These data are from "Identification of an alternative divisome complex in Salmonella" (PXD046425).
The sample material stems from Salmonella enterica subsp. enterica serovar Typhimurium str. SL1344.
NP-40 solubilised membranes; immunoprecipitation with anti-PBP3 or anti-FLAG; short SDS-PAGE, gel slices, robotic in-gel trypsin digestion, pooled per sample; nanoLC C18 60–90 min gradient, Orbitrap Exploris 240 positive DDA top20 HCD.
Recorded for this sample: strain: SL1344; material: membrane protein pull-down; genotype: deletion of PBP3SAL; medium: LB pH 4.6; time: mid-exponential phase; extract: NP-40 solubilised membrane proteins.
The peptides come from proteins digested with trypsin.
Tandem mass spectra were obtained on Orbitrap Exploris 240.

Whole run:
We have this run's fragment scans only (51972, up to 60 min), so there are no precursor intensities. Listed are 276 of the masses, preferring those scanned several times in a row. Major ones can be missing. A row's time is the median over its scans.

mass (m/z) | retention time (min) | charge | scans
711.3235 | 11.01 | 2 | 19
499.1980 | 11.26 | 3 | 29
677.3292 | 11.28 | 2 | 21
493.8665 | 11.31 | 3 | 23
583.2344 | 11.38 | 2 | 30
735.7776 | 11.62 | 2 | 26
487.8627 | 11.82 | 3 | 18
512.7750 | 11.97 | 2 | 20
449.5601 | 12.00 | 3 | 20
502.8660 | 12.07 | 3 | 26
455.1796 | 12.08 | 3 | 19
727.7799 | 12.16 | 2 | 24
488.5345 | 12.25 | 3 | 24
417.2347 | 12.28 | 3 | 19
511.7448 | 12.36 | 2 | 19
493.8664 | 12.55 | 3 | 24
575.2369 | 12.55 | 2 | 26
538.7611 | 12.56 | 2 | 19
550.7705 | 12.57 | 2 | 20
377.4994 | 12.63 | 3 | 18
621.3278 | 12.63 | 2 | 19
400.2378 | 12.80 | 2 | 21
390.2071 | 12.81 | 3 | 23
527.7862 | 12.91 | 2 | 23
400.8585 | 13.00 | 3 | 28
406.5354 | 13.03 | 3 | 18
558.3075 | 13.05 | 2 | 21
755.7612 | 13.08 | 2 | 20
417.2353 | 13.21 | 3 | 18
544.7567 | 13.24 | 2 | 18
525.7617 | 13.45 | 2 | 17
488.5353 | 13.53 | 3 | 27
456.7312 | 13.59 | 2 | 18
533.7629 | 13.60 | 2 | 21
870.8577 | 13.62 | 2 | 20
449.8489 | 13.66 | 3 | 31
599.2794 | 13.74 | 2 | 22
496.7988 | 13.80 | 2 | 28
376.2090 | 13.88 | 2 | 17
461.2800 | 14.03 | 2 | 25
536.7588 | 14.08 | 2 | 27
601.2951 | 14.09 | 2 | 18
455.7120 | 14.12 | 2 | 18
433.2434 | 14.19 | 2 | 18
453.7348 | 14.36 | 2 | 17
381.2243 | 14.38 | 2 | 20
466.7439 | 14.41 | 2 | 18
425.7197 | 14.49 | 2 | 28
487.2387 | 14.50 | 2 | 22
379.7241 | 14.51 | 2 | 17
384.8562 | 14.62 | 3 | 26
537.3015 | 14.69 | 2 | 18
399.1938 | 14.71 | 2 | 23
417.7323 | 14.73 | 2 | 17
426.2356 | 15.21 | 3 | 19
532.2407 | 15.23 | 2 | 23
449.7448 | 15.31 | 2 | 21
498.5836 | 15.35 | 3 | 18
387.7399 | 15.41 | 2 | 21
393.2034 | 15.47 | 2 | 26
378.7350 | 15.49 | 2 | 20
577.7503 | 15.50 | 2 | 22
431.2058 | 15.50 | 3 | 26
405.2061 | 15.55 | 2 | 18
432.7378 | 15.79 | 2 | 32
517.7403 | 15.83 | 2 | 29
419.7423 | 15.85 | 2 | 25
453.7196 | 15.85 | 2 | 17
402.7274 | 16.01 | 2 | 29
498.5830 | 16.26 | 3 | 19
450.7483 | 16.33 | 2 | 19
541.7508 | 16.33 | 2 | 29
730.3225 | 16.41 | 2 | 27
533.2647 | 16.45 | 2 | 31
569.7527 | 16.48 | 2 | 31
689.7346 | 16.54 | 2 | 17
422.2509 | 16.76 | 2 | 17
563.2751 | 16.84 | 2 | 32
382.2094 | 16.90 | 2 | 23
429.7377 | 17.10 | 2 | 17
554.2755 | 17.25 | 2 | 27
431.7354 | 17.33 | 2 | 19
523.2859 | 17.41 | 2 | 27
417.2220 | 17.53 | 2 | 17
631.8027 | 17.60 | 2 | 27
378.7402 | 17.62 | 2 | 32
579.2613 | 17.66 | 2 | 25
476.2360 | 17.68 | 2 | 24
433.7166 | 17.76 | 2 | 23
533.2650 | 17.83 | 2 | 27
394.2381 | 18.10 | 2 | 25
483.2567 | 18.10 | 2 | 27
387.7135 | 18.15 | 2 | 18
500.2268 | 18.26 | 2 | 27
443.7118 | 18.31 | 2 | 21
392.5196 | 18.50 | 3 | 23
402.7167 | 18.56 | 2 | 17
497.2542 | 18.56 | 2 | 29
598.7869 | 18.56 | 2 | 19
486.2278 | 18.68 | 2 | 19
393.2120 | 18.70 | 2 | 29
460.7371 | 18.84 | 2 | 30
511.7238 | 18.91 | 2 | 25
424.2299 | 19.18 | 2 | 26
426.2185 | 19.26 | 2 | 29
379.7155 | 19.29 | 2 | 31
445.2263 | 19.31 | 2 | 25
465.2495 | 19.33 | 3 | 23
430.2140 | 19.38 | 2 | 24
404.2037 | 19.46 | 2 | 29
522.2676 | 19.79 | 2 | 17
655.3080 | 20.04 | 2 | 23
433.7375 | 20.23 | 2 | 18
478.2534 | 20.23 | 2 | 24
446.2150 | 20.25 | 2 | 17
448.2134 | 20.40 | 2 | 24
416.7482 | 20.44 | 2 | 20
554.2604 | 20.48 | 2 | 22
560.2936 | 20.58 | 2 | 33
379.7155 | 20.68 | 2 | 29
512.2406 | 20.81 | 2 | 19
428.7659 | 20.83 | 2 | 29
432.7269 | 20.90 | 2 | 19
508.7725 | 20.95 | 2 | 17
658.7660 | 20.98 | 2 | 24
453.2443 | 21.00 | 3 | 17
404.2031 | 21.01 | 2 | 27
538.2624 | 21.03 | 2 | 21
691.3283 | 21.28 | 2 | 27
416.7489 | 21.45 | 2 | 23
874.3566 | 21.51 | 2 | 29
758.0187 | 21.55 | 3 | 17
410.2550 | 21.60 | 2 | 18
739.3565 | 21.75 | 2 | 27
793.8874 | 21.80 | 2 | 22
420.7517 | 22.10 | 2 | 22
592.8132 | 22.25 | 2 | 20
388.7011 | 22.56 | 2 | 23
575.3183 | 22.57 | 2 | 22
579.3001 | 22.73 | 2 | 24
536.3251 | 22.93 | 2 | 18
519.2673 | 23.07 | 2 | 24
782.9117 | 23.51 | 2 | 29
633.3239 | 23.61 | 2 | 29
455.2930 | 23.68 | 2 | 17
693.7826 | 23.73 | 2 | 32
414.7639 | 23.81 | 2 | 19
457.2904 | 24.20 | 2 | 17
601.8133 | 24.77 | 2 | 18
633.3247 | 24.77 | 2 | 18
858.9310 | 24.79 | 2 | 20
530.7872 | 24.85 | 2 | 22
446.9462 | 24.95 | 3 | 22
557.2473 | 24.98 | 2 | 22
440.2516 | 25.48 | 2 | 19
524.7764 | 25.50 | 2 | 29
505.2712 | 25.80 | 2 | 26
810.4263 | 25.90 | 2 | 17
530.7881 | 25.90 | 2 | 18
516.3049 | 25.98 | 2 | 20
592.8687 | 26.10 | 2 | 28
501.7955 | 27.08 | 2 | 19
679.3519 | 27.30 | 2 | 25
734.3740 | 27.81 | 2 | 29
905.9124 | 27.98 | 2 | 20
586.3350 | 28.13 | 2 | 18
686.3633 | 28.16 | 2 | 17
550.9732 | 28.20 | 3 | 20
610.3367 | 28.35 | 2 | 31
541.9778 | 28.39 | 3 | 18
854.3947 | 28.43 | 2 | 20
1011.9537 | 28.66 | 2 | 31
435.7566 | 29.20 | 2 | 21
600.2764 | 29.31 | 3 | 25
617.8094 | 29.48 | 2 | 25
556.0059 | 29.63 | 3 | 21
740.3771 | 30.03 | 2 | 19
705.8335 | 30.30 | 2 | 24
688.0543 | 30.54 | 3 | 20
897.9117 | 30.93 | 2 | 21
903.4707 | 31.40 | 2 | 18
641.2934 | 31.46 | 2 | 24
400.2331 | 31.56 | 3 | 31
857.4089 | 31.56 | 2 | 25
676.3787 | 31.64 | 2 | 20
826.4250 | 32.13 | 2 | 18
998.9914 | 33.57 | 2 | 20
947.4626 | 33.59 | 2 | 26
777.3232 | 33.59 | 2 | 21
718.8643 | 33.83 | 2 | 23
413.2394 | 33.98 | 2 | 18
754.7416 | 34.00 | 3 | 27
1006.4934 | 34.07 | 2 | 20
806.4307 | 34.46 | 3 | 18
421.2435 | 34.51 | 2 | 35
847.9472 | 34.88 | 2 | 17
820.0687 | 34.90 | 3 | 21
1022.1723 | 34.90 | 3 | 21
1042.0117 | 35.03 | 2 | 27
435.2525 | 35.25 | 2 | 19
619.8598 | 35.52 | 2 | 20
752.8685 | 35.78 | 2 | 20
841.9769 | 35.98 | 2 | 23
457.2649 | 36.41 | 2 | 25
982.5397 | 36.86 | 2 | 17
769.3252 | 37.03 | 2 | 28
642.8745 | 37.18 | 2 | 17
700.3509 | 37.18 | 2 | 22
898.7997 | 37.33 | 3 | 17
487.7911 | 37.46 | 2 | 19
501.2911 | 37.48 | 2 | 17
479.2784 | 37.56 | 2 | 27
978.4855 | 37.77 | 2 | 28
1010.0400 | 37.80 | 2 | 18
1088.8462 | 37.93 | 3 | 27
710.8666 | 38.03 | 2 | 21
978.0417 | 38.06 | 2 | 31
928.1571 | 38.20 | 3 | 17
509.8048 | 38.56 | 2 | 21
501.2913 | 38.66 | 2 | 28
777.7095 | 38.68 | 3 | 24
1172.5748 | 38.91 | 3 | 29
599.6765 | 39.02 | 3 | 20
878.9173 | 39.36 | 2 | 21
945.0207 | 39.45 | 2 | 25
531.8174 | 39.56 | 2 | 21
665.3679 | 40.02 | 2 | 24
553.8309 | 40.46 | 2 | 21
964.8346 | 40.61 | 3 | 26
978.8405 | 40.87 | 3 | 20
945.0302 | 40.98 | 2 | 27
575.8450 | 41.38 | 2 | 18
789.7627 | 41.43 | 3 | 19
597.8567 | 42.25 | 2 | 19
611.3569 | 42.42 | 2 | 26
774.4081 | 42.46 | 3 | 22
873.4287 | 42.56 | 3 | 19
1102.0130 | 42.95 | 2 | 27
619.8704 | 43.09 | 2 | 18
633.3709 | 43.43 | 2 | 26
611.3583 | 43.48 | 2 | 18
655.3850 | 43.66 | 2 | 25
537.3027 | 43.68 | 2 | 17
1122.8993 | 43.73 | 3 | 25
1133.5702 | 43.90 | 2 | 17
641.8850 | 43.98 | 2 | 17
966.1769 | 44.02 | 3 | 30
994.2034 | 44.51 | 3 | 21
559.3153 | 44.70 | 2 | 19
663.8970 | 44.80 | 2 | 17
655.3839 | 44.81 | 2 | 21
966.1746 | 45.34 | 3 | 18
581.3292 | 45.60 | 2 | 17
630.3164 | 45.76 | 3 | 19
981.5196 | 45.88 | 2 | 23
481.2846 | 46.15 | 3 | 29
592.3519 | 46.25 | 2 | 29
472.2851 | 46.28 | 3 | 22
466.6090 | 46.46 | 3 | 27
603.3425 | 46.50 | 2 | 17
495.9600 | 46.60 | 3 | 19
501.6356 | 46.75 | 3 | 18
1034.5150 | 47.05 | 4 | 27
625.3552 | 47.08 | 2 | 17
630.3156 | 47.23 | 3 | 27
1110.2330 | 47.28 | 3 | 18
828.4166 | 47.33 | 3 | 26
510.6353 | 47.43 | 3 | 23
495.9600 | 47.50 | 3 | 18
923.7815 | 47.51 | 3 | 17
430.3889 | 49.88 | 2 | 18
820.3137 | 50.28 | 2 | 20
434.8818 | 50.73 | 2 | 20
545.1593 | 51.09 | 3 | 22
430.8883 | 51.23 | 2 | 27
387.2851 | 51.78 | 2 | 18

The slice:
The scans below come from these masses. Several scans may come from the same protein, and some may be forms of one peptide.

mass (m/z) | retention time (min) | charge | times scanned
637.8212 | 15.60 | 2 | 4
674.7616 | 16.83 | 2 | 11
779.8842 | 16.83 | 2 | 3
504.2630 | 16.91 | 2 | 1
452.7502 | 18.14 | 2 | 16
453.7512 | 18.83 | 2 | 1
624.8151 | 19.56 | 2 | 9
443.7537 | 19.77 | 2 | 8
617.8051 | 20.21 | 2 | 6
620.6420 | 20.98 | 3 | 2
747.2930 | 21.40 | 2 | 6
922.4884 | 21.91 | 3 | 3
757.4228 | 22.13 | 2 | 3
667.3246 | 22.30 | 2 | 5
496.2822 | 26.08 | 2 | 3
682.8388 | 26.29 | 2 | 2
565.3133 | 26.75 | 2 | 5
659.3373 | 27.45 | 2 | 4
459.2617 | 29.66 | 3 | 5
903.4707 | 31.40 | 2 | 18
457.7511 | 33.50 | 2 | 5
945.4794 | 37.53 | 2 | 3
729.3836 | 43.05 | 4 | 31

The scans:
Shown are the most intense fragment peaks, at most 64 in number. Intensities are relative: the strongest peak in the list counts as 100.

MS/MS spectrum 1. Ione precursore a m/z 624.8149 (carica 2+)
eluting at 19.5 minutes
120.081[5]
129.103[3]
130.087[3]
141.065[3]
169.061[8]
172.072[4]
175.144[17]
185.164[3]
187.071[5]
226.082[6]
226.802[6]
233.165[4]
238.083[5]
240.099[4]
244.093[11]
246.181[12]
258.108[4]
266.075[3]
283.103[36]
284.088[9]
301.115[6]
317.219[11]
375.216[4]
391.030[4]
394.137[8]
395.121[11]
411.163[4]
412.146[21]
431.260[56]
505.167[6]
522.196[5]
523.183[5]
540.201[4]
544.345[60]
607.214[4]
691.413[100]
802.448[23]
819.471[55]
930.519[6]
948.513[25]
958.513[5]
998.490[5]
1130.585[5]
Explained peaks: {"129.103": "y1-H2O+", "130.087": "y1-NH3+", "169.061": "b2-H2O+", "187.071": "b2+", "317.219": "y3+", "431.260": "y4+", "505.167": "b5+", "544.345": "y5+"}
Leading candidate: DATGC(+57.02)TVINGIK - moderate
From: Conjugal transfer mating pair stabilization protein TraN (traN, A0A3V5QC92), if the peptide is right

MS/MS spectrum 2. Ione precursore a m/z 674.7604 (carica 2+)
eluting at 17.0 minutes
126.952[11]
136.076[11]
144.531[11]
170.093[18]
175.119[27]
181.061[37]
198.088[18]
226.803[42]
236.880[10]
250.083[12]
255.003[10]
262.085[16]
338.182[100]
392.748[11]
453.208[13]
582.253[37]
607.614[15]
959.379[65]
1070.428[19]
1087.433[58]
Explained peaks: no assignments
Leading candidate: unidentified

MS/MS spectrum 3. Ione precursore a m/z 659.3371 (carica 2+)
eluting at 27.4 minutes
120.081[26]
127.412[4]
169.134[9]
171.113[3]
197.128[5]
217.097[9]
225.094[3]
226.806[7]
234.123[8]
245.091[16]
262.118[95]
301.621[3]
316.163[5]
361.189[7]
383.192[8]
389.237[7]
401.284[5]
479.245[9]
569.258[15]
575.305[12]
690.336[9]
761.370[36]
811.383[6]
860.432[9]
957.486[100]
Explained peaks: {"120.081": "imm F", "169.134": "int VP-CO", "171.113": "int VA", "197.128": "int VP", "234.123": "a2+", "245.091": "b2-NH3+", "262.118": "b2+", "361.189": "b3+", "383.192": "int PVAD", "389.237": "y3+", "479.245": "y9++", "569.258": "int PVADAD", "575.305": "y5+", "690.336": "y6+", "761.370": "y7+", "860.432": "y8+", "957.486": "y9+"}
Leading candidate: FNVPVADADLEK - weak; alternatively FNVPVADADIEK - weak
From: Pyruvate dehydrogenase E1 component (aceE, A0A718SVG9)

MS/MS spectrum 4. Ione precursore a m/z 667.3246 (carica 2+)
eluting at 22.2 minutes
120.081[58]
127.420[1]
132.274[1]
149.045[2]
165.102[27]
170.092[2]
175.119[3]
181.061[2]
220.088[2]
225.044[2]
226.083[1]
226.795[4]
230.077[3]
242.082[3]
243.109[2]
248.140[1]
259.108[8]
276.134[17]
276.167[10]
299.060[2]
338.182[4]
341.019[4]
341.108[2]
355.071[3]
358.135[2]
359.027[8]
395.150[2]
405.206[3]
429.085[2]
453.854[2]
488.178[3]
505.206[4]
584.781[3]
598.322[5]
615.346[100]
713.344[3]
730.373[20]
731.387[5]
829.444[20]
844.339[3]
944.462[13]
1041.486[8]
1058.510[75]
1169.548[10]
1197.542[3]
Explained peaks: {"120.081": "imm F", "175.119": "y1+", "230.077": "int ND", "243.109": "int QN", "248.140": "a2+", "259.108": "b2-NH3+", "276.134": "b2+", "276.167": "y2+", "358.135": "int QND", "405.206": "y3+", "488.178": "b4-NH3+", "505.206": "b4+", "584.781": "y10-H2O++", "598.322": "y5-NH3+", "615.346": "y5+", "713.344": "y6-NH3+", "730.373": "y6+", "829.444": "y7+", "944.462": "y8+", "1041.486": "y9-NH3+", "1058.510": "y9+", "1169.548": "y10-NH3+"}
Leading candidate: FQNDVDPIETR - very strong
From: Pyruvate dehydrogenase E1 component (aceE, A0A718SVG9)

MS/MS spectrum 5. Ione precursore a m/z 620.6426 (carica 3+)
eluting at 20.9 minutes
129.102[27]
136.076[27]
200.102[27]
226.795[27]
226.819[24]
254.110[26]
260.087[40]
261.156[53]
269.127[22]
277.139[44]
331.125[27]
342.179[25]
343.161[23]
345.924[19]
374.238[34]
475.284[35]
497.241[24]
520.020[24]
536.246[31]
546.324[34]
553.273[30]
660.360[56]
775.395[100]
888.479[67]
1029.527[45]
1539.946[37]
Explained peaks: {"129.102": "y1-H2O+", "200.102": "b2+", "254.110": "b3-NH3+", "260.087": "int SGD", "261.156": "y2+", "331.125": "int ASGD", "342.179": "b4+", "343.161": "int LDN", "374.238": "y3+", "475.284": "y4+", "546.324": "y5+", "553.273": "b6-H2O+", "660.360": "y6+", "775.395": "y7+", "888.479": "y8+"}
Leading candidate: QAAAQTASGDALDNATLNK - very strong
From: Signal peptidase I (lepB, P0A1W2)

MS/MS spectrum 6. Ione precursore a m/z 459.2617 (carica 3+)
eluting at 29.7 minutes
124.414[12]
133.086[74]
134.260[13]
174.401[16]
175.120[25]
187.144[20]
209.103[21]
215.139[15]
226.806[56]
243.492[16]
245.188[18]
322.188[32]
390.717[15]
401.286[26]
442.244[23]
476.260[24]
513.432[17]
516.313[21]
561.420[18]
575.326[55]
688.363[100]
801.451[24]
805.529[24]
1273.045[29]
Explained peaks: {"175.120": "y1+", "209.103": "b2+", "322.188": "b3+", "401.286": "y3+", "442.244": "y8-NH3++", "476.260": "b5+", "516.313": "y4+", "575.326": "b6+", "688.363": "y6+", "801.451": "y7+"}
Leading candidate: HALPGVIGDDLLR - very strong
From: Cell division protein FtsL (ftsL, Q7CR84)

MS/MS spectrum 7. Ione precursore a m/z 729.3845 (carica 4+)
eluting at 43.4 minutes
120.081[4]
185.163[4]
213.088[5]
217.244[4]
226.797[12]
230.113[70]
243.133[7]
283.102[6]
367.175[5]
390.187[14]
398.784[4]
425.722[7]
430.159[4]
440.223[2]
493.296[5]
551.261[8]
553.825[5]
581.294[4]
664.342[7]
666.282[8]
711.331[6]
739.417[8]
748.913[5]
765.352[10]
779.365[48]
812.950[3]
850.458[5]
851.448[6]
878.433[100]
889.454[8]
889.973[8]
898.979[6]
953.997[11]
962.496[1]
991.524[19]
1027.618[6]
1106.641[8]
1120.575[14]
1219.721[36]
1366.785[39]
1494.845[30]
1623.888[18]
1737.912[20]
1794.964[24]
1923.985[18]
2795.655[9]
Explained peaks: no assignments
Leading candidate: unassigned

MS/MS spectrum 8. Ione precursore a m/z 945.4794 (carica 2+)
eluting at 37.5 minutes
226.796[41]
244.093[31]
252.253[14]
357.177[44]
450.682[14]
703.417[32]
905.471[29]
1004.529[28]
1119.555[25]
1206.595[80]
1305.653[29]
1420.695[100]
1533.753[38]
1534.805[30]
Explained peaks: {"244.093": "b2+", "357.177": "b3+", "703.417": "y6+", "905.471": "y8+", "1004.529": "y9+", "1119.555": "y10+", "1206.595": "y11+", "1305.653": "y12+", "1420.695": "y13+", "1533.753": "y14+"}
Leading candidate: NELLDVSDVSDTINSIR - very strong
From: Protein translocase subunit SecA (secA, Q8ZRT7)

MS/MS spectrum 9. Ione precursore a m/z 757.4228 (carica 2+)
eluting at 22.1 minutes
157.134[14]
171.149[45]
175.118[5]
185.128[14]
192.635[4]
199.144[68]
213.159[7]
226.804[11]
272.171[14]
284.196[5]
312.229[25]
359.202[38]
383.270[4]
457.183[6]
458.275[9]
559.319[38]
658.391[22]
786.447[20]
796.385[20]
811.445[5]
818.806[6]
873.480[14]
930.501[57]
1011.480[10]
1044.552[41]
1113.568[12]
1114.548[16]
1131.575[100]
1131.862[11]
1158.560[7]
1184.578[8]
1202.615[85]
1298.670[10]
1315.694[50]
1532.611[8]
Explained peaks: {"157.134": "int LA-CO", "171.149": "a2+", "175.118": "y1+", "185.128": "int LA", "199.144": "b2+", "213.159": "int VL", "272.171": "y2+", "284.196": "int VLA", "312.229": "b3+", "359.202": "y3+", "383.270": "b4+", "458.275": "y4+", "559.319": "y5+", "658.391": "y6+", "786.447": "y7+", "873.480": "y8+", "930.501": "y9+", "1044.552": "y10+", "1113.568": "y11-H2O+", "1114.548": "y11-NH3+", "1131.575": "y11+", "1202.615": "y12+", "1298.670": "y13-NH3+", "1315.694": "y13+"}
Leading candidate: VVLASNGSQVTVSPR - very strong
From: Outer membrane lipoprotein SlyB (slyB, P0A1X0)

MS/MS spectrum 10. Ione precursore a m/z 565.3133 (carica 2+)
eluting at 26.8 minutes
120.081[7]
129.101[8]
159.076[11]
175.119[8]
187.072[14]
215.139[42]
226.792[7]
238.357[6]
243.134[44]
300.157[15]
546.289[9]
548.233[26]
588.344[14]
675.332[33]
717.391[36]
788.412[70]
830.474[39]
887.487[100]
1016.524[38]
Explained peaks: {"159.076": "a2+", "175.119": "y1+", "187.072": "b2+", "300.157": "b3+", "588.344": "y5+", "717.391": "y6+", "830.474": "y7+"}
Leading candidate: DALLENVTVR - strong

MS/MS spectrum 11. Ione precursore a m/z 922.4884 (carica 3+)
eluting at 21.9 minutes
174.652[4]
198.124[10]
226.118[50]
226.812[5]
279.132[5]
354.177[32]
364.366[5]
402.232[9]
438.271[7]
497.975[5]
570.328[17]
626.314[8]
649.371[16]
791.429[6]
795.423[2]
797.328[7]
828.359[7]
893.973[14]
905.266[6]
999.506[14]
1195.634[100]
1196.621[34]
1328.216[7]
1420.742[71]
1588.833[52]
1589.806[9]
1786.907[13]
Explained peaks: no assignments
Leading candidate: unknown

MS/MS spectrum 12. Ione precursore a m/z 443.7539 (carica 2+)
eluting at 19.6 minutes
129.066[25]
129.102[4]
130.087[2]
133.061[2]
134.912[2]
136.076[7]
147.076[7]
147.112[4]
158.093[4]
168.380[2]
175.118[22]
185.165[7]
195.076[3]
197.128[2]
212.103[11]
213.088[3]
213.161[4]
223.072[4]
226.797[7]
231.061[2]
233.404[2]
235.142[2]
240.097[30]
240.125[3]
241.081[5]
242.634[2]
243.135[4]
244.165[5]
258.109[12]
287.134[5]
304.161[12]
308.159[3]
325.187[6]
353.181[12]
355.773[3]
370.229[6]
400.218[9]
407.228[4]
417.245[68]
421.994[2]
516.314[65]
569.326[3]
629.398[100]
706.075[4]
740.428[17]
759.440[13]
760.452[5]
Explained peaks: {"158.093": "y1-NH3+", "175.118": "y1+", "185.165": "int LV-CO", "213.161": "int LV", "240.097": "b2-H2O+", "241.081": "b2-NH3+", "243.135": "int LE", "258.109": "b2+", "287.134": "y2-NH3+", "304.161": "y2+", "353.181": "b3-H2O+", "370.229": "y6-H2O++", "400.218": "y3-NH3+", "417.245": "y3+", "516.314": "y4+", "629.398": "y5+", "740.428": "y6-NH3+"}
Leading candidate: EQLVLER - very strong
From: Cell division protein FtsL (ftsL, Q7CR84)

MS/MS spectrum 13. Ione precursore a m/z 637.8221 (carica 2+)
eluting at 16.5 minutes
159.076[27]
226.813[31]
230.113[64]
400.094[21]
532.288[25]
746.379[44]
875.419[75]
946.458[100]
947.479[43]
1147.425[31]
Explained peaks: {"159.076": "b2+", "230.113": "b3+", "532.288": "y5+", "746.379": "y7+", "875.419": "y8+", "946.458": "y9+"}
Leading candidate: TGAVAEDVSAQAR - very strong
From: 2-iminobutanoate/2-iminopropanoate deaminase (ridA, Q7CP78)

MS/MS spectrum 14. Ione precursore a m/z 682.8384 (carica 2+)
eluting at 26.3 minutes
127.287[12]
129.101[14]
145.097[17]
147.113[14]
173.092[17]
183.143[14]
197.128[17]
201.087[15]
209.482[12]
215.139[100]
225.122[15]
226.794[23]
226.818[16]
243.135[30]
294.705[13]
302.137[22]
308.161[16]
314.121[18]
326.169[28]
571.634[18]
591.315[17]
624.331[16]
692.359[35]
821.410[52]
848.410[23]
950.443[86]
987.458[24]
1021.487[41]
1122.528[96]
Explained peaks: {"129.101": "y1-H2O+", "145.097": "int TA-CO", "147.113": "y1+", "173.092": "int TA", "201.087": "int AE", "215.139": "a2+", "225.122": "b2-H2O+", "243.135": "b2+", "302.137": "int TAE", "326.169": "b3-H2O+", "591.315": "y5+", "692.359": "y6+", "821.410": "y7+", "950.443": "y8+", "1021.487": "y9+", "1122.528": "y10+"}
Leading candidate: EITAEETAEMLK - very strong
From: NAD(P) transhydrogenase subunit beta (G1W99_00320, A0A718WS93)

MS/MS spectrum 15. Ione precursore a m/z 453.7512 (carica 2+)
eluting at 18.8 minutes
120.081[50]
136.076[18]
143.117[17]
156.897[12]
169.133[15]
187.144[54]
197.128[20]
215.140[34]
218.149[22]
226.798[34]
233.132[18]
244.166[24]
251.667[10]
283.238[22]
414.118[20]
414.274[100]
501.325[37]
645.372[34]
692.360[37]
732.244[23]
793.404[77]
Explained peaks: {"136.076": "imm Y", "187.144": "a2+", "197.128": "b2-H2O+", "215.140": "b2+", "218.149": "y2+", "414.274": "y4+", "692.360": "y6+", "793.404": "y7+"}
Leading candidate: ITYDPVAK - strong
From: Signal peptidase I (lepB, P0A1W2)

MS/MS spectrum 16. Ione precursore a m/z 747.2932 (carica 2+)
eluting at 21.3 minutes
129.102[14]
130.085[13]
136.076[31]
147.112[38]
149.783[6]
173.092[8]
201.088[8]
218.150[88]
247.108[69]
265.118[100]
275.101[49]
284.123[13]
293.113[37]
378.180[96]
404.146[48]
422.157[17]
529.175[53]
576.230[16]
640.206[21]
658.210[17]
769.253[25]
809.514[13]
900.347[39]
Explained peaks: {"129.102": "y1-H2O+", "130.085": "y1-NH3+", "136.076": "imm Y", "147.112": "y1+", "173.092": "int AT", "201.088": "int EA", "218.150": "y2+", "265.118": "a2+", "275.101": "b2-H2O+", "293.113": "b2+", "378.180": "y3+", "404.146": "b3-H2O+", "422.157": "b3+", "529.175": "y4+", "576.230": "b5-H2O+", "640.206": "y5-H2O+", "658.210": "y5+", "769.253": "y6-H2O+", "900.347": "y7+"}
Leading candidate: EYEATLEEC(+47.98)C(+57.02)AK - strong
From: Albumin (ALB, P02769, Bos taurus), a common contaminant

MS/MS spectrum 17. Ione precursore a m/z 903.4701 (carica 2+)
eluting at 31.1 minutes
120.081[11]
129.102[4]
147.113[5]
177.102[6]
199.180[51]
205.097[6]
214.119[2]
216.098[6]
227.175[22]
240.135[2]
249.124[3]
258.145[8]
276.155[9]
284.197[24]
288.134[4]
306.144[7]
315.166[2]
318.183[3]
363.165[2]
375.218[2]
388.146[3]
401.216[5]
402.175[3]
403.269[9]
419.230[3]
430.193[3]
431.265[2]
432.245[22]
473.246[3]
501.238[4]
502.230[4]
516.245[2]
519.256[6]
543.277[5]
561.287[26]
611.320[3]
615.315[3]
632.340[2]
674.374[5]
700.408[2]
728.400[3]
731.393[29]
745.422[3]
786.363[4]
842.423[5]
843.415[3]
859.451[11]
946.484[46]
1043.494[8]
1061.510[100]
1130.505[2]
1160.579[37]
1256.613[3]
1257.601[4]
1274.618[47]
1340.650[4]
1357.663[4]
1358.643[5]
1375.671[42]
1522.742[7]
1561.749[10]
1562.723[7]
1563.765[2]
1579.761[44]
Explained peaks: no assignments
Leading candidate: no reliable match

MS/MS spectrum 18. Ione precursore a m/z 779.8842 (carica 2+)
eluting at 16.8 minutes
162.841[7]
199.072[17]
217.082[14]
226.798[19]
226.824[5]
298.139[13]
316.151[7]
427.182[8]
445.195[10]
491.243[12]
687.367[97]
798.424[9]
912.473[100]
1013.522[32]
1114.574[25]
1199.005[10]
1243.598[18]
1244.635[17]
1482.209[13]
Explained peaks: {"199.072": "b2-H2O+", "217.082": "b2+", "298.139": "b3-H2O+", "316.151": "b3+", "427.182": "b4-H2O+", "445.195": "b4+", "491.243": "y4+", "687.367": "y6+", "912.473": "y8+", "1013.522": "y9+", "1114.574": "y10+", "1243.598": "y11+"}
Leading candidate: ESVETTPQPVNTEK - very strong
From: Uroporphyrinogen-III C-methyltransferase (G1X19_20950, A0A718WGR7)

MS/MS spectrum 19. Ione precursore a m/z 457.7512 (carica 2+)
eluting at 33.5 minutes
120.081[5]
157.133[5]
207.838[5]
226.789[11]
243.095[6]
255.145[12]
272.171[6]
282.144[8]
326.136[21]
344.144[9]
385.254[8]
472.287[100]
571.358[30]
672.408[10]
Explained peaks: {"255.145": "y2-NH3+", "272.171": "y2+", "326.136": "b3-H2O+", "344.144": "b3+", "385.254": "y3+", "472.287": "y4+", "571.358": "y5+"}
Leading candidate: EVDVSIPR - very strong
From: UvrABC system protein A (GB000_19300, A0A6Y4VY42)

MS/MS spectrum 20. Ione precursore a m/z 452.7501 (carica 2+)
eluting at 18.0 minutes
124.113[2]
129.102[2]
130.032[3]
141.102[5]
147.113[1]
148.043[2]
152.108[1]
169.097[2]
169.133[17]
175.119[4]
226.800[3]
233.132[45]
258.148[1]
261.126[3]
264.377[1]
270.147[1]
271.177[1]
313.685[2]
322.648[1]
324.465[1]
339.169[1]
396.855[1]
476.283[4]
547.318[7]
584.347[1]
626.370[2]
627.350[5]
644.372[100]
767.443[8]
Explained peaks: {"175.119": "y1+", "233.132": "a2+", "261.126": "b2+", "313.685": "y6-H2O++", "547.318": "y5+", "626.370": "y6-H2O+", "627.350": "y6-NH3+", "644.372": "y6+"}
Leading candidate: M(+15.99)LPSVVSR - weak
From: DEAD/DEAH box helicase (F9P26_05425, A0A3R1CY78), if the peptide is right

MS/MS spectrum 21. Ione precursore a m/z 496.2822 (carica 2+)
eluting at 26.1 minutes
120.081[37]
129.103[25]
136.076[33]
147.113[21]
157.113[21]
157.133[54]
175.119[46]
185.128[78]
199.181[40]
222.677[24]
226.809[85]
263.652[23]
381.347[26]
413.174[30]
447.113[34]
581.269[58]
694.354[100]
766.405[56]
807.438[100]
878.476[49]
Explained peaks: no assignments
Leading candidate: no confident match

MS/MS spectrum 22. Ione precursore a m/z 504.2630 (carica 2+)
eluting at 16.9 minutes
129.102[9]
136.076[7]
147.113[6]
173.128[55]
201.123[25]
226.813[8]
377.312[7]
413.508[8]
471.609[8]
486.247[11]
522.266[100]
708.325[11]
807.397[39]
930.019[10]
Explained peaks: {"136.076": "imm Y", "173.128": "a2+", "201.123": "b2+", "486.247": "b5+", "522.266": "y4+", "708.325": "y6+", "807.397": "y7+"}
Leading candidate: TVVADPSYR - strong
From: Phosphoglycerol transferase I (mdoB, Q8ZJX6)

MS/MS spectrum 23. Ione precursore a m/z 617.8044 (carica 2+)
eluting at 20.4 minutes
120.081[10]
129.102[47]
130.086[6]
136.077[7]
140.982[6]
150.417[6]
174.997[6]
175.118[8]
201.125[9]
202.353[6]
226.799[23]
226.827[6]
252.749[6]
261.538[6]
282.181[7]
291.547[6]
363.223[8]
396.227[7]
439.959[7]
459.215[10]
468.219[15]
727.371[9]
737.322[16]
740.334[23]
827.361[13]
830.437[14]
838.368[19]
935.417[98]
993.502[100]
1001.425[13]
Explained peaks: no assignments
Leading candidate: not identified

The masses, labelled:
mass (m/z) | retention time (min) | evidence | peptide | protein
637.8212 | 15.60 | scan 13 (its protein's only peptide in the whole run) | TGAVAEDVSAQAR | ridA (rests on one peptide)
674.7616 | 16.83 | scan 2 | unassigned | -
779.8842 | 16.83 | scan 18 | ESVETTPQPVNTEK | Uroporphyrinogen-III C-methyltransferase (A0A718WGR7)
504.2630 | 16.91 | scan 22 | TVVADPSYR | mdoB
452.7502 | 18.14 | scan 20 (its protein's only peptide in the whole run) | M(+15.99)LPSVVSR (only a guess) | DEAD/DEAH box helicase (A0A3R1CY78), if the peptide is right (rests on one peptide)
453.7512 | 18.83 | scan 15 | ITYDPVAK | lepB
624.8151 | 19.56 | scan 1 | DATGC(+57.02)TVINGIK (uncertain) | traN, if the peptide is right
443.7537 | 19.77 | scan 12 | EQLVLER | ftsL
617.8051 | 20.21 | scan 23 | unassigned | -
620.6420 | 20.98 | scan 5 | QAAAQTASGDALDNATLNK | lepB
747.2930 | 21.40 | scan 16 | EYEATLEEC(+47.98)C(+57.02)AK | ALB of Bos taurus, a contaminant
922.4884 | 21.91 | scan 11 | unassigned | -
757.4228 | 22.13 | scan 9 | VVLASNGSQVTVSPR | slyB
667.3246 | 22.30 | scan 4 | FQNDVDPIETR | aceE
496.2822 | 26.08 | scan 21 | unassigned | -
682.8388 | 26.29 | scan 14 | EITAEETAEMLK | NAD(P) transhydrogenase subunit beta (A0A718WS93)
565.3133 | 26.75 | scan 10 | DALLENVTVR | -
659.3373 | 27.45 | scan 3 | FNVPVADADLEK (I or L uncertain) | aceE
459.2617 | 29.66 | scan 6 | HALPGVIGDDLLR | ftsL
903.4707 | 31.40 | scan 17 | unassigned | -
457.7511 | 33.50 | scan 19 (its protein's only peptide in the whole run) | EVDVSIPR | UvrABC system protein A (A0A6Y4VY42) (rests on one peptide)
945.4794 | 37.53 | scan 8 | NELLDVSDVSDTINSIR | secA
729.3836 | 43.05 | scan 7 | unassigned | -

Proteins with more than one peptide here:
- Scans 3 and 4: 2 peptides of Pyruvate dehydrogenase E1 component (aceE, A0A718SVG9). These scans cover residues 5-15 and 425-436 of its 887 residues.
- Scans 5 and 15: 2 peptides of Signal peptidase I (lepB, P0A1W2). These scans cover residues 35-53 and 156-163 of its 324 residues.
- Scans 6 and 12: 2 peptides of Cell division protein FtsL (ftsL, Q7CR84). These scans cover residues 22-34 and 68-74 of its 121 residues.